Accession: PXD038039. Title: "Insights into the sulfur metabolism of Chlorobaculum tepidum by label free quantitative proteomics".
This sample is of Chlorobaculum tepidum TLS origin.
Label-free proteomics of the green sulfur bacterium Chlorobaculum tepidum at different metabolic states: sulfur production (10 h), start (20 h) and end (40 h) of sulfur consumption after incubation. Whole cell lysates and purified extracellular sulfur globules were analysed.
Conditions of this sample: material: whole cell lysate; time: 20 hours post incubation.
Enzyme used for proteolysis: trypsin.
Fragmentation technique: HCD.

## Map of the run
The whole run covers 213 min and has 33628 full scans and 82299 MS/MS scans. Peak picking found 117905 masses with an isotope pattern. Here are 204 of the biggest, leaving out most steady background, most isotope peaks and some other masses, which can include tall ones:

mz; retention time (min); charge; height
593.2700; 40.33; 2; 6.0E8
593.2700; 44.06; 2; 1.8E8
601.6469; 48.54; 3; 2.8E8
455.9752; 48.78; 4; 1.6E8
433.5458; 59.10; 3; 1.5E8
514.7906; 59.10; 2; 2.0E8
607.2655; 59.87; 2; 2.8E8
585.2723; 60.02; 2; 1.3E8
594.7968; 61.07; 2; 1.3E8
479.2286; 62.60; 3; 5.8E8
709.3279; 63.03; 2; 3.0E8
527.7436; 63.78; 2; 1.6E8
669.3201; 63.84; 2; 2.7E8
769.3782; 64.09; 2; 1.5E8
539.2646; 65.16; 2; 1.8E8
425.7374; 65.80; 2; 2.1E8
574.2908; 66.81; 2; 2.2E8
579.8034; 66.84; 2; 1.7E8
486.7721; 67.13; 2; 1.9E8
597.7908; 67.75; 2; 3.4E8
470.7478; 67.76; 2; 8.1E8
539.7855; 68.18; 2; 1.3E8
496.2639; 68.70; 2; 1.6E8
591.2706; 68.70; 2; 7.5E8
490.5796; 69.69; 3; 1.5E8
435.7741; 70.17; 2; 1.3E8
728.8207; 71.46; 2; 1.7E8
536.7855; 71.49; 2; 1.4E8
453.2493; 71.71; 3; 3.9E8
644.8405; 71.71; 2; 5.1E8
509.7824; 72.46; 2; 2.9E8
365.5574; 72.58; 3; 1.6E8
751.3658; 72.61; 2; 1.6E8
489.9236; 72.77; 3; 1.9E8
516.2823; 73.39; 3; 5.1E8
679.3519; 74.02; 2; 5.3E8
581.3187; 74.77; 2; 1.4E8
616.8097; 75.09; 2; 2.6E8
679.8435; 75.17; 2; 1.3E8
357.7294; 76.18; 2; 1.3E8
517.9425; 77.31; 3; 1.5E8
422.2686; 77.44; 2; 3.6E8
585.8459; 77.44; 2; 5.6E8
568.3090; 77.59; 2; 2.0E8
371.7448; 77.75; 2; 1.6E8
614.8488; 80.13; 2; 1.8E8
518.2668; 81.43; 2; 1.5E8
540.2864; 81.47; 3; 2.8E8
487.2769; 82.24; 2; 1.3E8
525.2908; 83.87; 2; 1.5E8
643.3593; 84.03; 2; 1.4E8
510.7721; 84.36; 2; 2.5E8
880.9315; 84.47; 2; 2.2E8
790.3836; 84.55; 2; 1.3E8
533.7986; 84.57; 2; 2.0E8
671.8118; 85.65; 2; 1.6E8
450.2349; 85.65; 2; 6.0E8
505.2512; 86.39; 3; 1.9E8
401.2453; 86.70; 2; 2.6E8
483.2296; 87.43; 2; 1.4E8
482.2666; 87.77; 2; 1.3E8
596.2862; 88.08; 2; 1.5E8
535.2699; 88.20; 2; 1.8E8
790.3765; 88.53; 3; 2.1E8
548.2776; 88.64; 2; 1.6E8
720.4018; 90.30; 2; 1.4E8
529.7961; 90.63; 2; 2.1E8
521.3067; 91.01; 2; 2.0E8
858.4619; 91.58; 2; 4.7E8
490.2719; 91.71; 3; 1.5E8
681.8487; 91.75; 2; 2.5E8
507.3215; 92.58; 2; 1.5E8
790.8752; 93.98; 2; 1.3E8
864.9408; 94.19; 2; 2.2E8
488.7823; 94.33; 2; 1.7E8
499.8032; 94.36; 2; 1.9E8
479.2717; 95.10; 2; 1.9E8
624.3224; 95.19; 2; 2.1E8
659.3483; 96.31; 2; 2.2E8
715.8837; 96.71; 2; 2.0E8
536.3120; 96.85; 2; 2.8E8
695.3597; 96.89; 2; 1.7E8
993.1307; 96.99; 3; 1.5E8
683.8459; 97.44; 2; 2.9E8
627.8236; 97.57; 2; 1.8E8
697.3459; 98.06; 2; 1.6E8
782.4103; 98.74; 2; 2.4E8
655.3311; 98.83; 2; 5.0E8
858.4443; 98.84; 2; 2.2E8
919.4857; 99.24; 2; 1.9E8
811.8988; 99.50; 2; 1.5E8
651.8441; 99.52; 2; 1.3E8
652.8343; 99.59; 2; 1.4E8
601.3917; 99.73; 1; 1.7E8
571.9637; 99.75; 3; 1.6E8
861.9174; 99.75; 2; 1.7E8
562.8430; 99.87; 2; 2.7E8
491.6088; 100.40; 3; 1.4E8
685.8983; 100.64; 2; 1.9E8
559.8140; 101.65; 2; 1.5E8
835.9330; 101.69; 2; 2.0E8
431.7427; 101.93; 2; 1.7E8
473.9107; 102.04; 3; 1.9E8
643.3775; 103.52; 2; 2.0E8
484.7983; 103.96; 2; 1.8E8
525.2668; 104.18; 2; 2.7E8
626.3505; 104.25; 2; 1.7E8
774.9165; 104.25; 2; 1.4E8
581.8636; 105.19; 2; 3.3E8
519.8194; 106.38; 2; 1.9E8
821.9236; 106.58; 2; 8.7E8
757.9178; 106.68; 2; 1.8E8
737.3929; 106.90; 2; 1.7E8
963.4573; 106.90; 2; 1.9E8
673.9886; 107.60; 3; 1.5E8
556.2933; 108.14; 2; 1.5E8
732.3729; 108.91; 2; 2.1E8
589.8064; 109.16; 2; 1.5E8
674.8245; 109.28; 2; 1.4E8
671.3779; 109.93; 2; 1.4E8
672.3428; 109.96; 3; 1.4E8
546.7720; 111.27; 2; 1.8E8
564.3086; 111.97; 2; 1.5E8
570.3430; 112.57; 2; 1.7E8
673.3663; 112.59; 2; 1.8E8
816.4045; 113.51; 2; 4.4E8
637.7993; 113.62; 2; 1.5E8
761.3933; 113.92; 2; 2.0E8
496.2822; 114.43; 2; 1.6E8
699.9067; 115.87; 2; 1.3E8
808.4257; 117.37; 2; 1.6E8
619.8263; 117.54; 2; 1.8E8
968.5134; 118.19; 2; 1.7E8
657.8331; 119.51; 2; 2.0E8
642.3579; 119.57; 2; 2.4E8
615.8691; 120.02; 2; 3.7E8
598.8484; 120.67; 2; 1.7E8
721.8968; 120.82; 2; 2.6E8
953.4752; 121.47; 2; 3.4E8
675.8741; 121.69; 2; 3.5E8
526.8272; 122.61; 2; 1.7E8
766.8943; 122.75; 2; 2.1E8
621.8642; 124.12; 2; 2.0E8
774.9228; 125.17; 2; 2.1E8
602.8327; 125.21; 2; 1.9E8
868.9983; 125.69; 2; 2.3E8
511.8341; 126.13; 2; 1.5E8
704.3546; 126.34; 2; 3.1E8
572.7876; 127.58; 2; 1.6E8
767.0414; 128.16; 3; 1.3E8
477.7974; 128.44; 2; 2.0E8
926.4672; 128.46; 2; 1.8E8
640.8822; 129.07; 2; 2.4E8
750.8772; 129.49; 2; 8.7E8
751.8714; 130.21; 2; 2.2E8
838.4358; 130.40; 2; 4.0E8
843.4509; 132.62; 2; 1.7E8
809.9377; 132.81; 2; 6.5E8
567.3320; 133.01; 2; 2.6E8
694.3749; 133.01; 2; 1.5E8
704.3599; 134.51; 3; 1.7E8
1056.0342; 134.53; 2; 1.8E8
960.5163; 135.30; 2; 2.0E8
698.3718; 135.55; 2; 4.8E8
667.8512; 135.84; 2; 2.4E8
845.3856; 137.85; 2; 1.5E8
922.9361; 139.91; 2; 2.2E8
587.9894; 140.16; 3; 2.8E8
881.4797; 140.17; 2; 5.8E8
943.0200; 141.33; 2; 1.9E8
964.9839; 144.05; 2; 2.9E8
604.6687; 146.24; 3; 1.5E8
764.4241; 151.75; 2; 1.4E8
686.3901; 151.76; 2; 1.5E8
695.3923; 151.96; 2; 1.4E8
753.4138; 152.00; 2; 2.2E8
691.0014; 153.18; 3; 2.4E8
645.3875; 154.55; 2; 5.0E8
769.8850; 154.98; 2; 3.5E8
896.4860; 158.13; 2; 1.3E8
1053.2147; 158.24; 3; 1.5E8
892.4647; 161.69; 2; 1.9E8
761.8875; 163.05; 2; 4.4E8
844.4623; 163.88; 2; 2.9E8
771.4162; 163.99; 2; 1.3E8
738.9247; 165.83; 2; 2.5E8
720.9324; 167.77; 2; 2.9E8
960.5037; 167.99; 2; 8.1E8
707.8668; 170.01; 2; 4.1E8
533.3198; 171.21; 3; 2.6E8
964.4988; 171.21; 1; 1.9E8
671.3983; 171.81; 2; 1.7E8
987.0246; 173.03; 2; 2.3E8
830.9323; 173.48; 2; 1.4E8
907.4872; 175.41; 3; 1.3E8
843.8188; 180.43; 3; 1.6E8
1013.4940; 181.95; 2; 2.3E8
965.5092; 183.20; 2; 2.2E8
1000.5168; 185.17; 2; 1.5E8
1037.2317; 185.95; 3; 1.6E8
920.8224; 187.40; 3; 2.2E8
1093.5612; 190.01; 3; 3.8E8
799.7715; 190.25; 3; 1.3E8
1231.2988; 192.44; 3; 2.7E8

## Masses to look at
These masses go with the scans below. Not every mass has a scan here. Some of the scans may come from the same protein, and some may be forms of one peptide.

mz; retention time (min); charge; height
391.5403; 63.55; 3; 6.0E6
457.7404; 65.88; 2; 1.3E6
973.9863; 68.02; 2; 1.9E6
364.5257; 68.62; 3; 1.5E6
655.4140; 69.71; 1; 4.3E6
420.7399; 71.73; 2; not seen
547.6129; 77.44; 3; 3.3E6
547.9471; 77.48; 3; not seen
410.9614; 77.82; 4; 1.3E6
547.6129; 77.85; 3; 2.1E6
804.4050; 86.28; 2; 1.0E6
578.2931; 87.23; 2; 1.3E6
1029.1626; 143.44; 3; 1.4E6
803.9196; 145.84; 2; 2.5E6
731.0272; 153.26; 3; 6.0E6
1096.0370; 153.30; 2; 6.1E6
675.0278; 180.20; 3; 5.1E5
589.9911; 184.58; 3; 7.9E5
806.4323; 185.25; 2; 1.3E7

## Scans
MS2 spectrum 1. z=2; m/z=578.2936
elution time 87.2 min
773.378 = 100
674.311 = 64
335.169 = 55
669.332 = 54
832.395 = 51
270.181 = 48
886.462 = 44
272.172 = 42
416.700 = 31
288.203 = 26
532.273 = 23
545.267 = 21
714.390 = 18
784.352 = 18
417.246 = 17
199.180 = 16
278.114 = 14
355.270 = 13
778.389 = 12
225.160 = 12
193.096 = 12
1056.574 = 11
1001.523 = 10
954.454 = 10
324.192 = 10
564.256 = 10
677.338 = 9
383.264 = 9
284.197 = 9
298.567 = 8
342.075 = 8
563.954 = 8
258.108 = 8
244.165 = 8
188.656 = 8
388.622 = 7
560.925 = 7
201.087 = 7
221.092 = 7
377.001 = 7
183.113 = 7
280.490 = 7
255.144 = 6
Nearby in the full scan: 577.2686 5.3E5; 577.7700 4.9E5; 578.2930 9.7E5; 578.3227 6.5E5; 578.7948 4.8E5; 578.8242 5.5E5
Possible sequences:
1) [Gln->pyro-Glu]-QVIYHDELR - very strong, 99%
Source protein: Thiol:disulfide interchange protein DsbD (dsbD, Q8KDH5)
Assigned peaks:
y5++	335.169
y5	669.332
y6	832.395
y6++	416.700
y2	288.203
y4	532.273
y3	417.246
b2-H2O	193.096
b3	324.192
a2	183.113
Likely co-fragmented peptide: VGLIVESGEPR, 2+, precursor 578.32. Ions: b3 270.181, y2 272.172, b4 383.264, y5 545.267, y6 674.311, y7 773.378, y8 886.462, y10 1056.574

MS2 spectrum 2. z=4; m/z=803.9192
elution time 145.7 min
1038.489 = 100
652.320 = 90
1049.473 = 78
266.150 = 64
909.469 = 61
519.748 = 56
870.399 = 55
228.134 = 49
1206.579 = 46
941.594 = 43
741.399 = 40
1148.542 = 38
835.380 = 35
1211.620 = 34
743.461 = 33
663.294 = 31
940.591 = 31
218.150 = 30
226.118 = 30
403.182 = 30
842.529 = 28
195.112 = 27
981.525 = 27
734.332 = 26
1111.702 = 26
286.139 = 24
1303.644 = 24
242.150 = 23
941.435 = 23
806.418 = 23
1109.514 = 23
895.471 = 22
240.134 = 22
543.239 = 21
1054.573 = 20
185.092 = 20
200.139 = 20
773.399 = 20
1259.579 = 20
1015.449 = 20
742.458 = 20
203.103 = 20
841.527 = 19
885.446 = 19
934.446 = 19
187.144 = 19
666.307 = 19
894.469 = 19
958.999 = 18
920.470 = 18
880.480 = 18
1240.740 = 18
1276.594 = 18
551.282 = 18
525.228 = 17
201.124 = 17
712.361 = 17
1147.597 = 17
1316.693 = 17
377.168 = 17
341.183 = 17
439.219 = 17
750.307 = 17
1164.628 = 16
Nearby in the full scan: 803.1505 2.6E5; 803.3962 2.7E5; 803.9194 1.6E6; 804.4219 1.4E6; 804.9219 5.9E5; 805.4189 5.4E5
Possible sequences:
1) FTFSNAKVQQGLADVTLLQVDVTANTADDK with an M+3 precursor - strong, 90%
Source protein: Thiol:disulfide interchange protein DsbD (dsbD, Q8KDH5)
Assigned peaks:
y10	1049.473
y17++	909.469
y11	1148.542
y8	835.380
y6	663.294
y7	734.332
int. ADV	286.139
int. GLA	242.150
b8	895.471
y12-NH3	1259.579
y9	934.446
y12	1276.594
y3	377.168

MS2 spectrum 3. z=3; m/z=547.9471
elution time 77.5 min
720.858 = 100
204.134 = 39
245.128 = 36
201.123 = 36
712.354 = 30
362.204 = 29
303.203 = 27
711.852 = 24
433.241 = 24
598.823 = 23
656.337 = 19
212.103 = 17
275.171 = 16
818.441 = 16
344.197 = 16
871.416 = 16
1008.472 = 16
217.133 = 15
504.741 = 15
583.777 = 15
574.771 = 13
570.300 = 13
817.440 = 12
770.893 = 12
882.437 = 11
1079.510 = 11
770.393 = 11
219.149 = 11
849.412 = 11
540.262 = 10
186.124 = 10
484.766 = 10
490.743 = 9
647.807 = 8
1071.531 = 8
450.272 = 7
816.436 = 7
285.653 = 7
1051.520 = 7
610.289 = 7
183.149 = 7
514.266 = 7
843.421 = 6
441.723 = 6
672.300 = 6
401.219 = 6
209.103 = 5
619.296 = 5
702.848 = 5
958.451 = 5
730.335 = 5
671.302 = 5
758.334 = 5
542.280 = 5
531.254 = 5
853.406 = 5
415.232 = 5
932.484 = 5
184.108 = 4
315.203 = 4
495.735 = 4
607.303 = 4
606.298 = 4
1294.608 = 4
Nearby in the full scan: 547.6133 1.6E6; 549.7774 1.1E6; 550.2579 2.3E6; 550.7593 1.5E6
Possible sequences:
1) TVEDLDRELHASAGK with an M+1 precursor - very strong, 99%
Source protein: Thiol:disulfide interchange protein DsbD (dsbD, Q8KDH5)
Assigned peaks:
y13++	720.858
y2	204.134
b2	201.123
y13-H2O++ M+1	712.354
y4	362.204
y13-H2O++	711.852
y5	433.241
y11++	598.823
y12++	656.337
y3	275.171
y4-H2O	344.197
y6	570.300
y14++ M+1	770.893
y14++	770.393
b5-H2O	540.262
y2-H2O	186.124
y9++	484.766
b9	1071.531
y6++	285.653
int. LDRE	514.266
int. HA	209.103
b8	958.451
y10++	542.280
y5-H2O	415.232

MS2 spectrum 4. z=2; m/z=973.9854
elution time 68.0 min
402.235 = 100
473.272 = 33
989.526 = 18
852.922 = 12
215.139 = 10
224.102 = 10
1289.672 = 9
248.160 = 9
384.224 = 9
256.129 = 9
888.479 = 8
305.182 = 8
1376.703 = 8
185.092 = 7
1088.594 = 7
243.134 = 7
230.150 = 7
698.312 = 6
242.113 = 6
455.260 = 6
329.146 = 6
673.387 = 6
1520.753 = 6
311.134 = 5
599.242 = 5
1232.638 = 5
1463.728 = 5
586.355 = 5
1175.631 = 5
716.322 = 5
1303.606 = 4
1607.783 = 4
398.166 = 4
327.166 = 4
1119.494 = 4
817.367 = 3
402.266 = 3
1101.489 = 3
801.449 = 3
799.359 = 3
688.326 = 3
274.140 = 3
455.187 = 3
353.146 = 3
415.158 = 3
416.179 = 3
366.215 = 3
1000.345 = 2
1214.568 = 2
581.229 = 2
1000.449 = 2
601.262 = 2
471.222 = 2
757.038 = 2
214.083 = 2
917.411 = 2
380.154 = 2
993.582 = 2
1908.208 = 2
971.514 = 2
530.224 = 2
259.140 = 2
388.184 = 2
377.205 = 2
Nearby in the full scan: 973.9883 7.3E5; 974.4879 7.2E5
Possible sequences:
1) LEPSGSSGGSVTSQSIAPGTK - very strong, 99%
Source protein: Penicillin-binding protein 3 (ftsI, Q8KGC8)
Assigned peaks:
y4	402.235
y5	473.272
y10	989.526
y19++	852.922
a2	215.139
int. PSG-H2O	224.102
y14	1289.672
y2	248.160
y4-H2O	384.224
int. PGT	256.129
y9	888.479
y3	305.182
y15	1376.703
int. PS	185.092
y11	1088.594
b2	243.134
y2-H2O	230.150
int. PSG	242.113
y5-H2O	455.260
int. PSGS	329.146
y7	673.387
y17	1520.753
y13	1232.638
y16	1463.728
y6	586.355
y12	1175.631
y18	1607.783
int. APGT	327.166
y8	801.449
int. PSGSS	416.179
y10-H2O	971.514

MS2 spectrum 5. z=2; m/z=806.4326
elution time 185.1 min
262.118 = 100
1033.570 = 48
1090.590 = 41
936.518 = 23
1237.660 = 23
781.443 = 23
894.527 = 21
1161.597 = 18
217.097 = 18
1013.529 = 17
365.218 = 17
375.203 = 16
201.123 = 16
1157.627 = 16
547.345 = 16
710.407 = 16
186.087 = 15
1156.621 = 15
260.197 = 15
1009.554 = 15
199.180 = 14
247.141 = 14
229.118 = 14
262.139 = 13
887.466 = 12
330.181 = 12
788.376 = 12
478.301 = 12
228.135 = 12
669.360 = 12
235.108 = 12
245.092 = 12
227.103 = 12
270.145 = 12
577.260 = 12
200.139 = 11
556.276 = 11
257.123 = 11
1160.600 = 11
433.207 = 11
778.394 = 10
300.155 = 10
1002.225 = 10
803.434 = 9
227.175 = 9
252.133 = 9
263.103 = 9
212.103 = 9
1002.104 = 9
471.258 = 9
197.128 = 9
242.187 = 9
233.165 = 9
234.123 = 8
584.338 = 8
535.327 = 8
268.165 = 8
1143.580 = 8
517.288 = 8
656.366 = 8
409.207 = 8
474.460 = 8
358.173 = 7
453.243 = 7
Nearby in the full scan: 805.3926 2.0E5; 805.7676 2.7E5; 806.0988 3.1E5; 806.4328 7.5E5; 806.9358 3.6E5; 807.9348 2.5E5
Possible sequences:
1) FNLFGPPGIIFFDK - very strong, 99%
Source protein: Thiol:disulfide interchange protein DsbD (dsbD, Q8KDH5)
Assigned peaks:
b2	262.118
y9	1033.570
y10	1090.590
y8	936.518
y11	1237.660
int. PPGI	365.218
b3	375.203
y2	262.139
int. PPGII	478.301
y5	669.360
b2-NH3	245.092
y4	556.276
int. GPP	252.133
a2	234.123
int. PGI	268.165
y9++	517.288
y3	409.207
b3-NH3	358.173
Likely co-fragmented peptide: TAGQLLKDEGFVFDLAYTSVLK, 3+, precursor 805.76. Ions: y2 260.197, b5 471.258, y5 547.345, b6 584.338, y6 710.407, y7 781.443, y8 894.527, y9 1009.554, b10 1013.529, y10 1156.621, b11 1160.600

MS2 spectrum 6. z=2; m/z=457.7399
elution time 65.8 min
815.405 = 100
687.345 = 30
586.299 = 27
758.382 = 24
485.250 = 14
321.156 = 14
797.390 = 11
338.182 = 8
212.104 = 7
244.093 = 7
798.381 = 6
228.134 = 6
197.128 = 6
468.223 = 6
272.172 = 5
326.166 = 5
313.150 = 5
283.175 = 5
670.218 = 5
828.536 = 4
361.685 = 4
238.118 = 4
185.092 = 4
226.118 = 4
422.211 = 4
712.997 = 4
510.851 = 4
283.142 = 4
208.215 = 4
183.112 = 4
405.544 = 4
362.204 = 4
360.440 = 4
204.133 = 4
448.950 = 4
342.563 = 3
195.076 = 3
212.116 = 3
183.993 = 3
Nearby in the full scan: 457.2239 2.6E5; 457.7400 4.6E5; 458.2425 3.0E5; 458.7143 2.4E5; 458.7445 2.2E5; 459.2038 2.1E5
Possible sequences:
1) VGATTFYR - very strong, 99%
Source protein: Penicillin-binding protein 3 (ftsI, Q8KGC8)
Assigned peaks:
y7	815.405
y5	687.345
y4	586.299
y6	758.382
y3	485.250
y2-NH3	321.156
y7-H2O	797.390
y2	338.182
y7-NH3	798.381
b3	228.134
y3-NH3	468.223

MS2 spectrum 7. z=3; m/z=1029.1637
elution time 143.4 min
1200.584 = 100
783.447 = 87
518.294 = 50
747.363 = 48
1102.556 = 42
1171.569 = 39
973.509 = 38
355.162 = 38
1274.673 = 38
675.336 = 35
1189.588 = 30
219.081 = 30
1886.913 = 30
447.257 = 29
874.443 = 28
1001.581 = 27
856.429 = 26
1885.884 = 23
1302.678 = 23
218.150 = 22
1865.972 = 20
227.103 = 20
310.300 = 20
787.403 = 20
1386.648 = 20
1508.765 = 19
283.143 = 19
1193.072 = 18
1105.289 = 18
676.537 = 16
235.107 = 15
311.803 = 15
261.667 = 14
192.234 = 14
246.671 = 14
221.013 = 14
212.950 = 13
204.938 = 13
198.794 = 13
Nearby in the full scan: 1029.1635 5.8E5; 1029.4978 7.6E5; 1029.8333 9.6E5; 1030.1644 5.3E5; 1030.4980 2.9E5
Possible sequences:
1) YGRPLAESVESISFYADPEQVNDAGATAK - strong, 90%
Source protein: Penicillin-binding protein 3 (ftsI, Q8KGC8)
Assigned peaks:
y12	1200.584
y6	518.294
y8	747.363
b10	1102.556
b11-H2O	1171.569
b9	973.509
int. PEQ	355.162
a12	1274.673
b11	1189.588
y5	447.257
b8	874.443
b8-H2O	856.429
b17	1885.884
b12	1302.678
y2	218.150
int. PE	227.103
b7	787.403
y14	1386.648
int. SF	235.107

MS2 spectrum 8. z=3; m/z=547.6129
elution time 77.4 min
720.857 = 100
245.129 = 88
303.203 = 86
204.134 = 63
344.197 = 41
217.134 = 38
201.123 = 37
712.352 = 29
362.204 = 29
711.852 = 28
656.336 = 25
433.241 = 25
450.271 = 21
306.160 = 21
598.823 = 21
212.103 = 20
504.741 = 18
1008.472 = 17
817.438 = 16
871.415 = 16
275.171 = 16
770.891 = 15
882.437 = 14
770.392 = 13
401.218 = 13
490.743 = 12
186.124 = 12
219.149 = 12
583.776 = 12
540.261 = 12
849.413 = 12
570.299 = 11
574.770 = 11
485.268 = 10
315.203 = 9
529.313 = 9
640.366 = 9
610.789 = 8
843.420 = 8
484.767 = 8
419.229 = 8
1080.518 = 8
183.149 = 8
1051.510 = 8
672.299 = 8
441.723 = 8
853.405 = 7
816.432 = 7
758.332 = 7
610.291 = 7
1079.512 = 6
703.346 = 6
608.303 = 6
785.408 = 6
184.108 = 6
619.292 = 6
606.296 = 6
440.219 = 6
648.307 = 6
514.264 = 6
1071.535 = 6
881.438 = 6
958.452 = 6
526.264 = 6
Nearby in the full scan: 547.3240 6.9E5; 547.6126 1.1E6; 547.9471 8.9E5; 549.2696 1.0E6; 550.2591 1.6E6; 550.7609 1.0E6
Possible sequences:
1) TVEDLDRELHASAGK - very strong, 99%
Source protein: Thiol:disulfide interchange protein DsbD (dsbD, Q8KDH5)
Assigned peaks:
y13++	720.857
y2	204.134
y4-H2O	344.197
b2	201.123
y13-H2O++ M+1	712.352
y4	362.204
y13-H2O++	711.852
y12++	656.336
y5	433.241
y11++	598.823
y3	275.171
y14++ M+1	770.891
y14++	770.392
y2-H2O	186.124
b5-H2O	540.261
y6	570.299
y9++ M+1	485.268
y9++	484.767
int. LDRE	514.264
b9	1071.535
b8	958.452

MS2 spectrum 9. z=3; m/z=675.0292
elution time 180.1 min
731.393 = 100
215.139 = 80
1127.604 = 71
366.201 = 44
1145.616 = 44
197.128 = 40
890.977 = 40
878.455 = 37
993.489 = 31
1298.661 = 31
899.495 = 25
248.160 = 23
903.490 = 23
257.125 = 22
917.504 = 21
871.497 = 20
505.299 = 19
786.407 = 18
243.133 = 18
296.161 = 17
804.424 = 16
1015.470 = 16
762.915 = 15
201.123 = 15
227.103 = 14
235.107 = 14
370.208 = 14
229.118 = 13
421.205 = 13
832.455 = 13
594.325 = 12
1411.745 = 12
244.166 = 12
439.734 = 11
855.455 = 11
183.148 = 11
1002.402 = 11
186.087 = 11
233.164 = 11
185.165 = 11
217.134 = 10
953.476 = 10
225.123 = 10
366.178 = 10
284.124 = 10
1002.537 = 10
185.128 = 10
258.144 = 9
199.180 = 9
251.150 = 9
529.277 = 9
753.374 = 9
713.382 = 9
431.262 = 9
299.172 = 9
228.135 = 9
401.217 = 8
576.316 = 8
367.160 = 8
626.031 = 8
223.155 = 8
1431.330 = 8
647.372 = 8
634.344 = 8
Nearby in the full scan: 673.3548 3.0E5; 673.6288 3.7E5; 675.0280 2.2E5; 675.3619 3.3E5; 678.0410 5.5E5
Possible sequences: not identified

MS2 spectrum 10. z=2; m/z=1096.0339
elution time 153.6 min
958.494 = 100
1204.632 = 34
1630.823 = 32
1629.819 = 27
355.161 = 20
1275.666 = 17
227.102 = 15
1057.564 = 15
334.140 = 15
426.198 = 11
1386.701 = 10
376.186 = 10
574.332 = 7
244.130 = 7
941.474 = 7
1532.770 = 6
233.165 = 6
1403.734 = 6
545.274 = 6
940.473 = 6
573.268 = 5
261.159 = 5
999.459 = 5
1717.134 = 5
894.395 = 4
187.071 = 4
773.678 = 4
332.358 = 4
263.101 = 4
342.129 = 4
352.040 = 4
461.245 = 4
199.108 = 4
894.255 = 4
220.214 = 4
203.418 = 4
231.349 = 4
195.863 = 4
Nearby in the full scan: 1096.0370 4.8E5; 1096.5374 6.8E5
Possible sequences:
1) ADFLDPEQAFVPSAELTANR - very strong, 99%
Source protein: Thiol:disulfide interchange protein DsbD (dsbD, Q8KDH5)
Assigned peaks:
y9	958.494
y11	1204.632
y15 M+1	1630.823
y15	1629.819
int. PEQ	355.161
y12	1275.666
int. PE	227.102
y10	1057.564
b3	334.140
int. PEQA	426.198
y13-NH3	1386.701
int. DFL	376.186
y5	574.332
y9-NH3	941.474
y14	1532.770
int. FL-CO	233.165
y13	1403.734
int. PEQAF	573.268
int. FL	261.159
b2	187.071
int. DF	263.101
int. DPE	342.129
y4	461.245
int. PE-CO	199.108

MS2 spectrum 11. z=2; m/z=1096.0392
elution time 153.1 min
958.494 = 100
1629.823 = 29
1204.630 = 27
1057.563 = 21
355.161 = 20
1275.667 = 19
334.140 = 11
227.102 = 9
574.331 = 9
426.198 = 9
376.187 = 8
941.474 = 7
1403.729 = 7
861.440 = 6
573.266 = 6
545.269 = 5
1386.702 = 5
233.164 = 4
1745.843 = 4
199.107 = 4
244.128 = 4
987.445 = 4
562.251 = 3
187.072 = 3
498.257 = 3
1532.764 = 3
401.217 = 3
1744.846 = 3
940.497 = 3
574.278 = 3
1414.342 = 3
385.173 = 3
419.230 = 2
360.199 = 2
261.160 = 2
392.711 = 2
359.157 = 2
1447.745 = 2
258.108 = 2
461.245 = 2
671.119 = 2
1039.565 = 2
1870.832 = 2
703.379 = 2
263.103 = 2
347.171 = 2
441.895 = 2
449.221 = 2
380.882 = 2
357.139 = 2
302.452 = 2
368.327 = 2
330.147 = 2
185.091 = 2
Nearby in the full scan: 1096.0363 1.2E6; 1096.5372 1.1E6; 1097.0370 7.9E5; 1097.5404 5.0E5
The same precursor as scan 10. Recurring here: scan 10's y5, y9, y10, y11, y12, y13, y14 and y15.
Possible sequences:
1) ADFLDPEQAFVPSAELTANR - very strong, 99%
Source protein: Thiol:disulfide interchange protein DsbD (dsbD, Q8KDH5)
Assigned peaks:
y9	958.494
y15	1629.823
y11	1204.630
y10	1057.563
int. PEQ	355.161
y12	1275.667
b3	334.140
int. PE	227.102
y5	574.331
int. PEQA	426.198
int. DFL	376.187
y9-NH3	941.474
y13	1403.729
y8	861.440
int. PEQAF	573.266
y13-NH3	1386.702
int. FL-CO	233.164
y16 M+1	1745.843
int. PE-CO	199.107
b9	987.445
b5	562.251
b2	187.072
int. PSAEL	498.257
y14	1532.764
y16	1744.846
int. PSAE	385.173
y3	360.199
int. FL	261.160
int. EQ	258.108
y4	461.245
y6	703.379
int. DF	263.103
int. QAF	347.171
int. PS	185.091

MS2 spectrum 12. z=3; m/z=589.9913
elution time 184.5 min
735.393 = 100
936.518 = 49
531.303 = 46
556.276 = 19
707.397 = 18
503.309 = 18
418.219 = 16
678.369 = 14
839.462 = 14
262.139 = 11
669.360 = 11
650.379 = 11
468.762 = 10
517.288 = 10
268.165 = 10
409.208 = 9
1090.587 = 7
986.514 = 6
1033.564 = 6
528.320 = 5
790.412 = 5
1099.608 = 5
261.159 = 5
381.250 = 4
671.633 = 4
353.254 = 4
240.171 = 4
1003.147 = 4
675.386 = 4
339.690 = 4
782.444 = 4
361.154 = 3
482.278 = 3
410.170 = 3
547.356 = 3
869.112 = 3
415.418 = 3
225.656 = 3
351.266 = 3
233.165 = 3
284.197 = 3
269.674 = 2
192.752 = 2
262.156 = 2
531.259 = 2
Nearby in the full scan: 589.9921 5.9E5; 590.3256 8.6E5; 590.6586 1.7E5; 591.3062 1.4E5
Against scan 5, this peptide measures about 156.10 Da heavier. Recurring here: that scan's y2, y3, y4, y5, y8, y9, y9++ and y10. Moved by the same mass: that scan's b2 to 418.219 (b3 here), b3 to 531.303 (b4 here).
Possible sequences:
1) RFNLFGPPGIIFFDK - very strong, 99%
Source protein: Thiol:disulfide interchange protein DsbD (dsbD, Q8KDH5)
Assigned peaks:
b6	735.393
y8	936.518
b4	531.303
y4	556.276
a6	707.397
a4	503.309
b3	418.219
b5	678.369
y7	839.462
y2	262.139
y5	669.360
a5	650.379
y8++	468.762
y9++	517.288
int. PGI	268.165
y3	409.208
y10	1090.587
b9	986.514
y9	1033.564
int. PGIIF	528.320
b10	1099.608
int. LF	261.159
int. PGII	381.250
int. PGIIFF	675.386
b5++	339.690
y6	782.444
int. FFD	410.170
int. LF-CO	233.165
int. GII	284.197

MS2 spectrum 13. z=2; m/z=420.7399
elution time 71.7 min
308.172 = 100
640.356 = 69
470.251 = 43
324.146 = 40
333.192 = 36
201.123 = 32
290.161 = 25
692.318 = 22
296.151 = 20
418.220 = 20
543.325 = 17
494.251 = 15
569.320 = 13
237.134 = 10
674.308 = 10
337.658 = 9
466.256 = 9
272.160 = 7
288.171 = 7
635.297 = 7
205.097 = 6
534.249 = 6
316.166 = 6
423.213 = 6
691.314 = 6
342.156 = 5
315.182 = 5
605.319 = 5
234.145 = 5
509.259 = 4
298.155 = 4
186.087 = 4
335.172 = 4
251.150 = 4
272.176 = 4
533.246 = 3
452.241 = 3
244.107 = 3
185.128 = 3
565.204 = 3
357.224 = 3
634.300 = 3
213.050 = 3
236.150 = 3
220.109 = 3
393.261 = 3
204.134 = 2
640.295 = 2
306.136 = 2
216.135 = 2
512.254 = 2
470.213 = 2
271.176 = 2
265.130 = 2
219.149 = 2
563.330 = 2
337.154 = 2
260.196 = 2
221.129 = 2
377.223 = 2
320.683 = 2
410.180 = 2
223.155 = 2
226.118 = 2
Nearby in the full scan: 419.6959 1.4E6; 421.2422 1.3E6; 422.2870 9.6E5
Possible sequences:
1) SIAVHWK - very strong, 99%
Source protein: Thiol:disulfide interchange protein DsbD (dsbD, Q8KDH5)
Assigned peaks:
int. AVH	308.172
y5	640.356
y3	470.251
y2	333.192
b2	201.123
int. AVHW	494.251
y4	569.320
b3	272.160
y2-NH3	316.166
int. VHW	423.213
y2-H2O	315.182
y3-H2O	452.241
y6++	377.223
y5++	320.683

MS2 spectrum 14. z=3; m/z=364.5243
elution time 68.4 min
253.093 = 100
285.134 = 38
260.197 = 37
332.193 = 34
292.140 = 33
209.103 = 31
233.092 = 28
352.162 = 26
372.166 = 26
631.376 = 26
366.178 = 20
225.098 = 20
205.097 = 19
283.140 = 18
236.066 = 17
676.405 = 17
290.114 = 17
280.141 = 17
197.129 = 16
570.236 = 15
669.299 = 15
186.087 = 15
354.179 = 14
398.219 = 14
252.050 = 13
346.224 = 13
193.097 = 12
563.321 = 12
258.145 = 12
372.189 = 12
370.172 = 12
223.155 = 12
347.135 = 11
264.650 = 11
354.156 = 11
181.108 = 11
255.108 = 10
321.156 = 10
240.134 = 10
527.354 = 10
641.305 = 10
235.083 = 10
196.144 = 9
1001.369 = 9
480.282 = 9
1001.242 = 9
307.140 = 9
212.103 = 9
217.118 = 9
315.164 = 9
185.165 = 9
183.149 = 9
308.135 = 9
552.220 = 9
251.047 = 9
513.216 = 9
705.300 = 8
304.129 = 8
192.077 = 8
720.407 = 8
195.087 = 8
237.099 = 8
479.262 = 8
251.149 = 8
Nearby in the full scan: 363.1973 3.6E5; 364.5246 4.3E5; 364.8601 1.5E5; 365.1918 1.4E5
Possible sequences:
1) YAHALGFGQK - strong, 85%
Source protein: Penicillin-binding protein 3 (ftsI, Q8KGC8)
Assigned peaks:
y3	332.193
b3	372.166
y2-NH3	258.145
b3-H2O	354.156
y4++	240.134
y3-NH3	315.164
y7	720.407
y4	479.262

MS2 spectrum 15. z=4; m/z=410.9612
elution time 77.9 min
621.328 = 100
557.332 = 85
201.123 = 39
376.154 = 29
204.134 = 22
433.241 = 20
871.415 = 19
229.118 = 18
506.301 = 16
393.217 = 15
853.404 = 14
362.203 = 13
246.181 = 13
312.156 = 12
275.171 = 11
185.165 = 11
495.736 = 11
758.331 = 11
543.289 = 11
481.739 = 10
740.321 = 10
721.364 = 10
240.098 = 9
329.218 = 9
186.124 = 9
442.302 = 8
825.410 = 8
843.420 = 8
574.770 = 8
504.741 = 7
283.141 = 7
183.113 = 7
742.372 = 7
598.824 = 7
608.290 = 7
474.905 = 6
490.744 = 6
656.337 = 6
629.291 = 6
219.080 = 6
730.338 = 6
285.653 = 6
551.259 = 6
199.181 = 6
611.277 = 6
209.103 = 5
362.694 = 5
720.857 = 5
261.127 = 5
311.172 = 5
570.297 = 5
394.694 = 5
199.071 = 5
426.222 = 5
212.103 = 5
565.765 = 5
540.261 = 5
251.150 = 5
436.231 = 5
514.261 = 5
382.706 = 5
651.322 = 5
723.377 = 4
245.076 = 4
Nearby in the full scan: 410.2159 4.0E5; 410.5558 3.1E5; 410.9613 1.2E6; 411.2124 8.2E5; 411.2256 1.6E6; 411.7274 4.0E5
The same neutral mass as scan 8, in a different charge state. The peaks in common include scan 8's y2, y3, y4, y5, y6, y11++, y12++ and y13++.
Possible sequences:
1) TVEDLDRELHASAGK - very strong, 99%
Source protein: Thiol:disulfide interchange protein DsbD (dsbD, Q8KDH5)
Assigned peaks:
b2	201.123
y2	204.134
y5	433.241
y4	362.203
b3-H2O	312.156
y3	275.171
y2-H2O	186.124
b2-H2O	183.113
y11++	598.824
y12++	656.337
y6++	285.653
y13++	720.857
y6	570.297
b5-H2O	540.261
int. LDRE	514.261

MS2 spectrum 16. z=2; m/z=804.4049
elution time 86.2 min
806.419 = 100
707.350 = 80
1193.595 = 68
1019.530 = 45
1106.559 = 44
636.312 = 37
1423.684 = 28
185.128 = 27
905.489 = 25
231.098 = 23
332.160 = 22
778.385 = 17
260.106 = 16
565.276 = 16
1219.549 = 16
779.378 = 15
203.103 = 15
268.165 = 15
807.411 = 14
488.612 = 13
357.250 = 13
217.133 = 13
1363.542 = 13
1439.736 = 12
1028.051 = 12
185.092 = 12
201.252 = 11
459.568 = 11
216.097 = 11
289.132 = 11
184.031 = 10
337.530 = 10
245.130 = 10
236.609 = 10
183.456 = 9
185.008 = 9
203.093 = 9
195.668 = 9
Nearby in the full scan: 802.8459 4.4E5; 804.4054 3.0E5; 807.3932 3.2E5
Possible sequences:
1) AITESSNVVAASTAMR - very strong, 99%
Source protein: Penicillin-binding protein 3 (ftsI, Q8KGC8)
Assigned peaks:
y8	806.419
y7	707.350
y12	1193.595
y10	1019.530
y11	1106.559
y6	636.312
y14	1423.684
b2	185.128
y9	905.489
int. TE	231.098
y5	565.276
int. TE-CO	203.103
b3-H2O	268.165
y2-NH3	289.132

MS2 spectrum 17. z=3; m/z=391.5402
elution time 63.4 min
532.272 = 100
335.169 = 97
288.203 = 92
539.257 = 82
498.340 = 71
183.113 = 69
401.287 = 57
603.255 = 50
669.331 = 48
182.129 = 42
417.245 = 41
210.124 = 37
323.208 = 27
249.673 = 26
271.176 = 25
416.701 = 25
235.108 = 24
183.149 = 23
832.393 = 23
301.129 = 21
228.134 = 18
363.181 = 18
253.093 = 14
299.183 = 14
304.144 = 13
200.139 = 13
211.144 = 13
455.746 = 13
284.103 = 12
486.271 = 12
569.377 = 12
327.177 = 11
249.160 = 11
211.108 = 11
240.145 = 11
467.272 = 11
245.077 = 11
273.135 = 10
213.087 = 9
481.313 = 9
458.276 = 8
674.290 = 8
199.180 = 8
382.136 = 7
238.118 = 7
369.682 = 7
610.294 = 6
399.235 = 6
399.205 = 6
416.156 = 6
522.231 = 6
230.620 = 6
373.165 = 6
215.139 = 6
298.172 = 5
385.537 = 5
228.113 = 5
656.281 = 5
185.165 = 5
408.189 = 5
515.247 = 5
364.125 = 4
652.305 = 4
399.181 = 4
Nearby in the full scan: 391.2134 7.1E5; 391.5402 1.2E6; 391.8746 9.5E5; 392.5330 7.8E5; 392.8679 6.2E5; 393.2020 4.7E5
Compared with scan 1, this peptide measures about 17.03 Da heavier. Shared peaks include scan 1's y2, y3, y4, y5, y5++, y6 and y6++.
Possible sequences:
1) QVIYHDELR - very strong, 99%
Source protein: Thiol:disulfide interchange protein DsbD (dsbD, Q8KDH5)
Assigned peaks:
y4	532.272
y5++	335.169
y2	288.203
y5	669.331
y3	417.245
b2-H2O	210.124
b3-H2O	323.208
y2-NH3	271.176
y6++	416.701
y6	832.393
int. YH	301.129
b2	228.134
int. HD	253.093
a2	200.139
b4-H2O	486.271
b2-NH3	211.108
int. DE	245.077
int. YH-CO	273.135
int. HDE	382.136
b6-H2O++	369.682
y3-H2O	399.235
int. YHD	416.156
precursor-H2O+++	385.537
y6-NH3++	408.189
y4-NH3	515.247
int. HDE-H2O	364.125
y5-NH3	652.305
Likely co-fragmented peptide: RM[Oxidation]SPDAPIIR, 3+, precursor 391.21. Ions: b2 304.144, y3 401.287, y4 498.340, y5 569.377, b5 603.255, b6 674.290

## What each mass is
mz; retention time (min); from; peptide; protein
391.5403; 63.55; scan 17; QVIYHDELR; dsbD
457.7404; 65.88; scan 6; VGATTFYR; ftsI
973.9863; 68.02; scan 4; LEPSGSSGGSVTSQSIAPGTK; ftsI
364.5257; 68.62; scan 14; YAHALGFGQK; ftsI
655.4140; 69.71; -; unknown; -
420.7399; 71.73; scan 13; SIAVHWK; dsbD
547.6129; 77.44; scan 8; TVEDLDRELHASAGK; dsbD
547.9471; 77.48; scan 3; TVEDLDRELHASAGK with an M+1 precursor; dsbD
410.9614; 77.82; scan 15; TVEDLDRELHASAGK; dsbD
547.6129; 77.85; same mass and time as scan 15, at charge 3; TVEDLDRELHASAGK; dsbD
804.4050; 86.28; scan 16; AITESSNVVAASTAMR; ftsI
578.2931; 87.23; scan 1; [Gln->pyro-Glu]-QVIYHDELR; dsbD
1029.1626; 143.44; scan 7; YGRPLAESVESISFYADPEQVNDAGATAK; ftsI
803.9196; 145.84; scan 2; FTFSNAKVQQGLADVTLLQVDVTANTADDK with an M+3 precursor; dsbD
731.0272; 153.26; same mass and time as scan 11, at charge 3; ADFLDPEQAFVPSAELTANR; dsbD
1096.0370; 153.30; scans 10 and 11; ADFLDPEQAFVPSAELTANR; dsbD
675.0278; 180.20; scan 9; unknown; -
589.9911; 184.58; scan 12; RFNLFGPPGIIFFDK; dsbD
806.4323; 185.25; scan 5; FNLFGPPGIIFFDK; dsbD

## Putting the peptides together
- Scans 1, 2, 3, 5, 8, 10, 11, 12, 13, 15 and 17: 7 peptides of Thiol:disulfide interchange protein DsbD (dsbD, Q8KDH5). These scans cover residues 12-38, 81-89, 498-512, 533-562 and 567-581 of its 607 residues.
- Scans 4, 6, 7, 14 and 16: 5 peptides of Penicillin-binding protein 3 (ftsI, Q8KGC8). These scans cover residues 77-105, 349-382 and 613-633 of its 651 residues.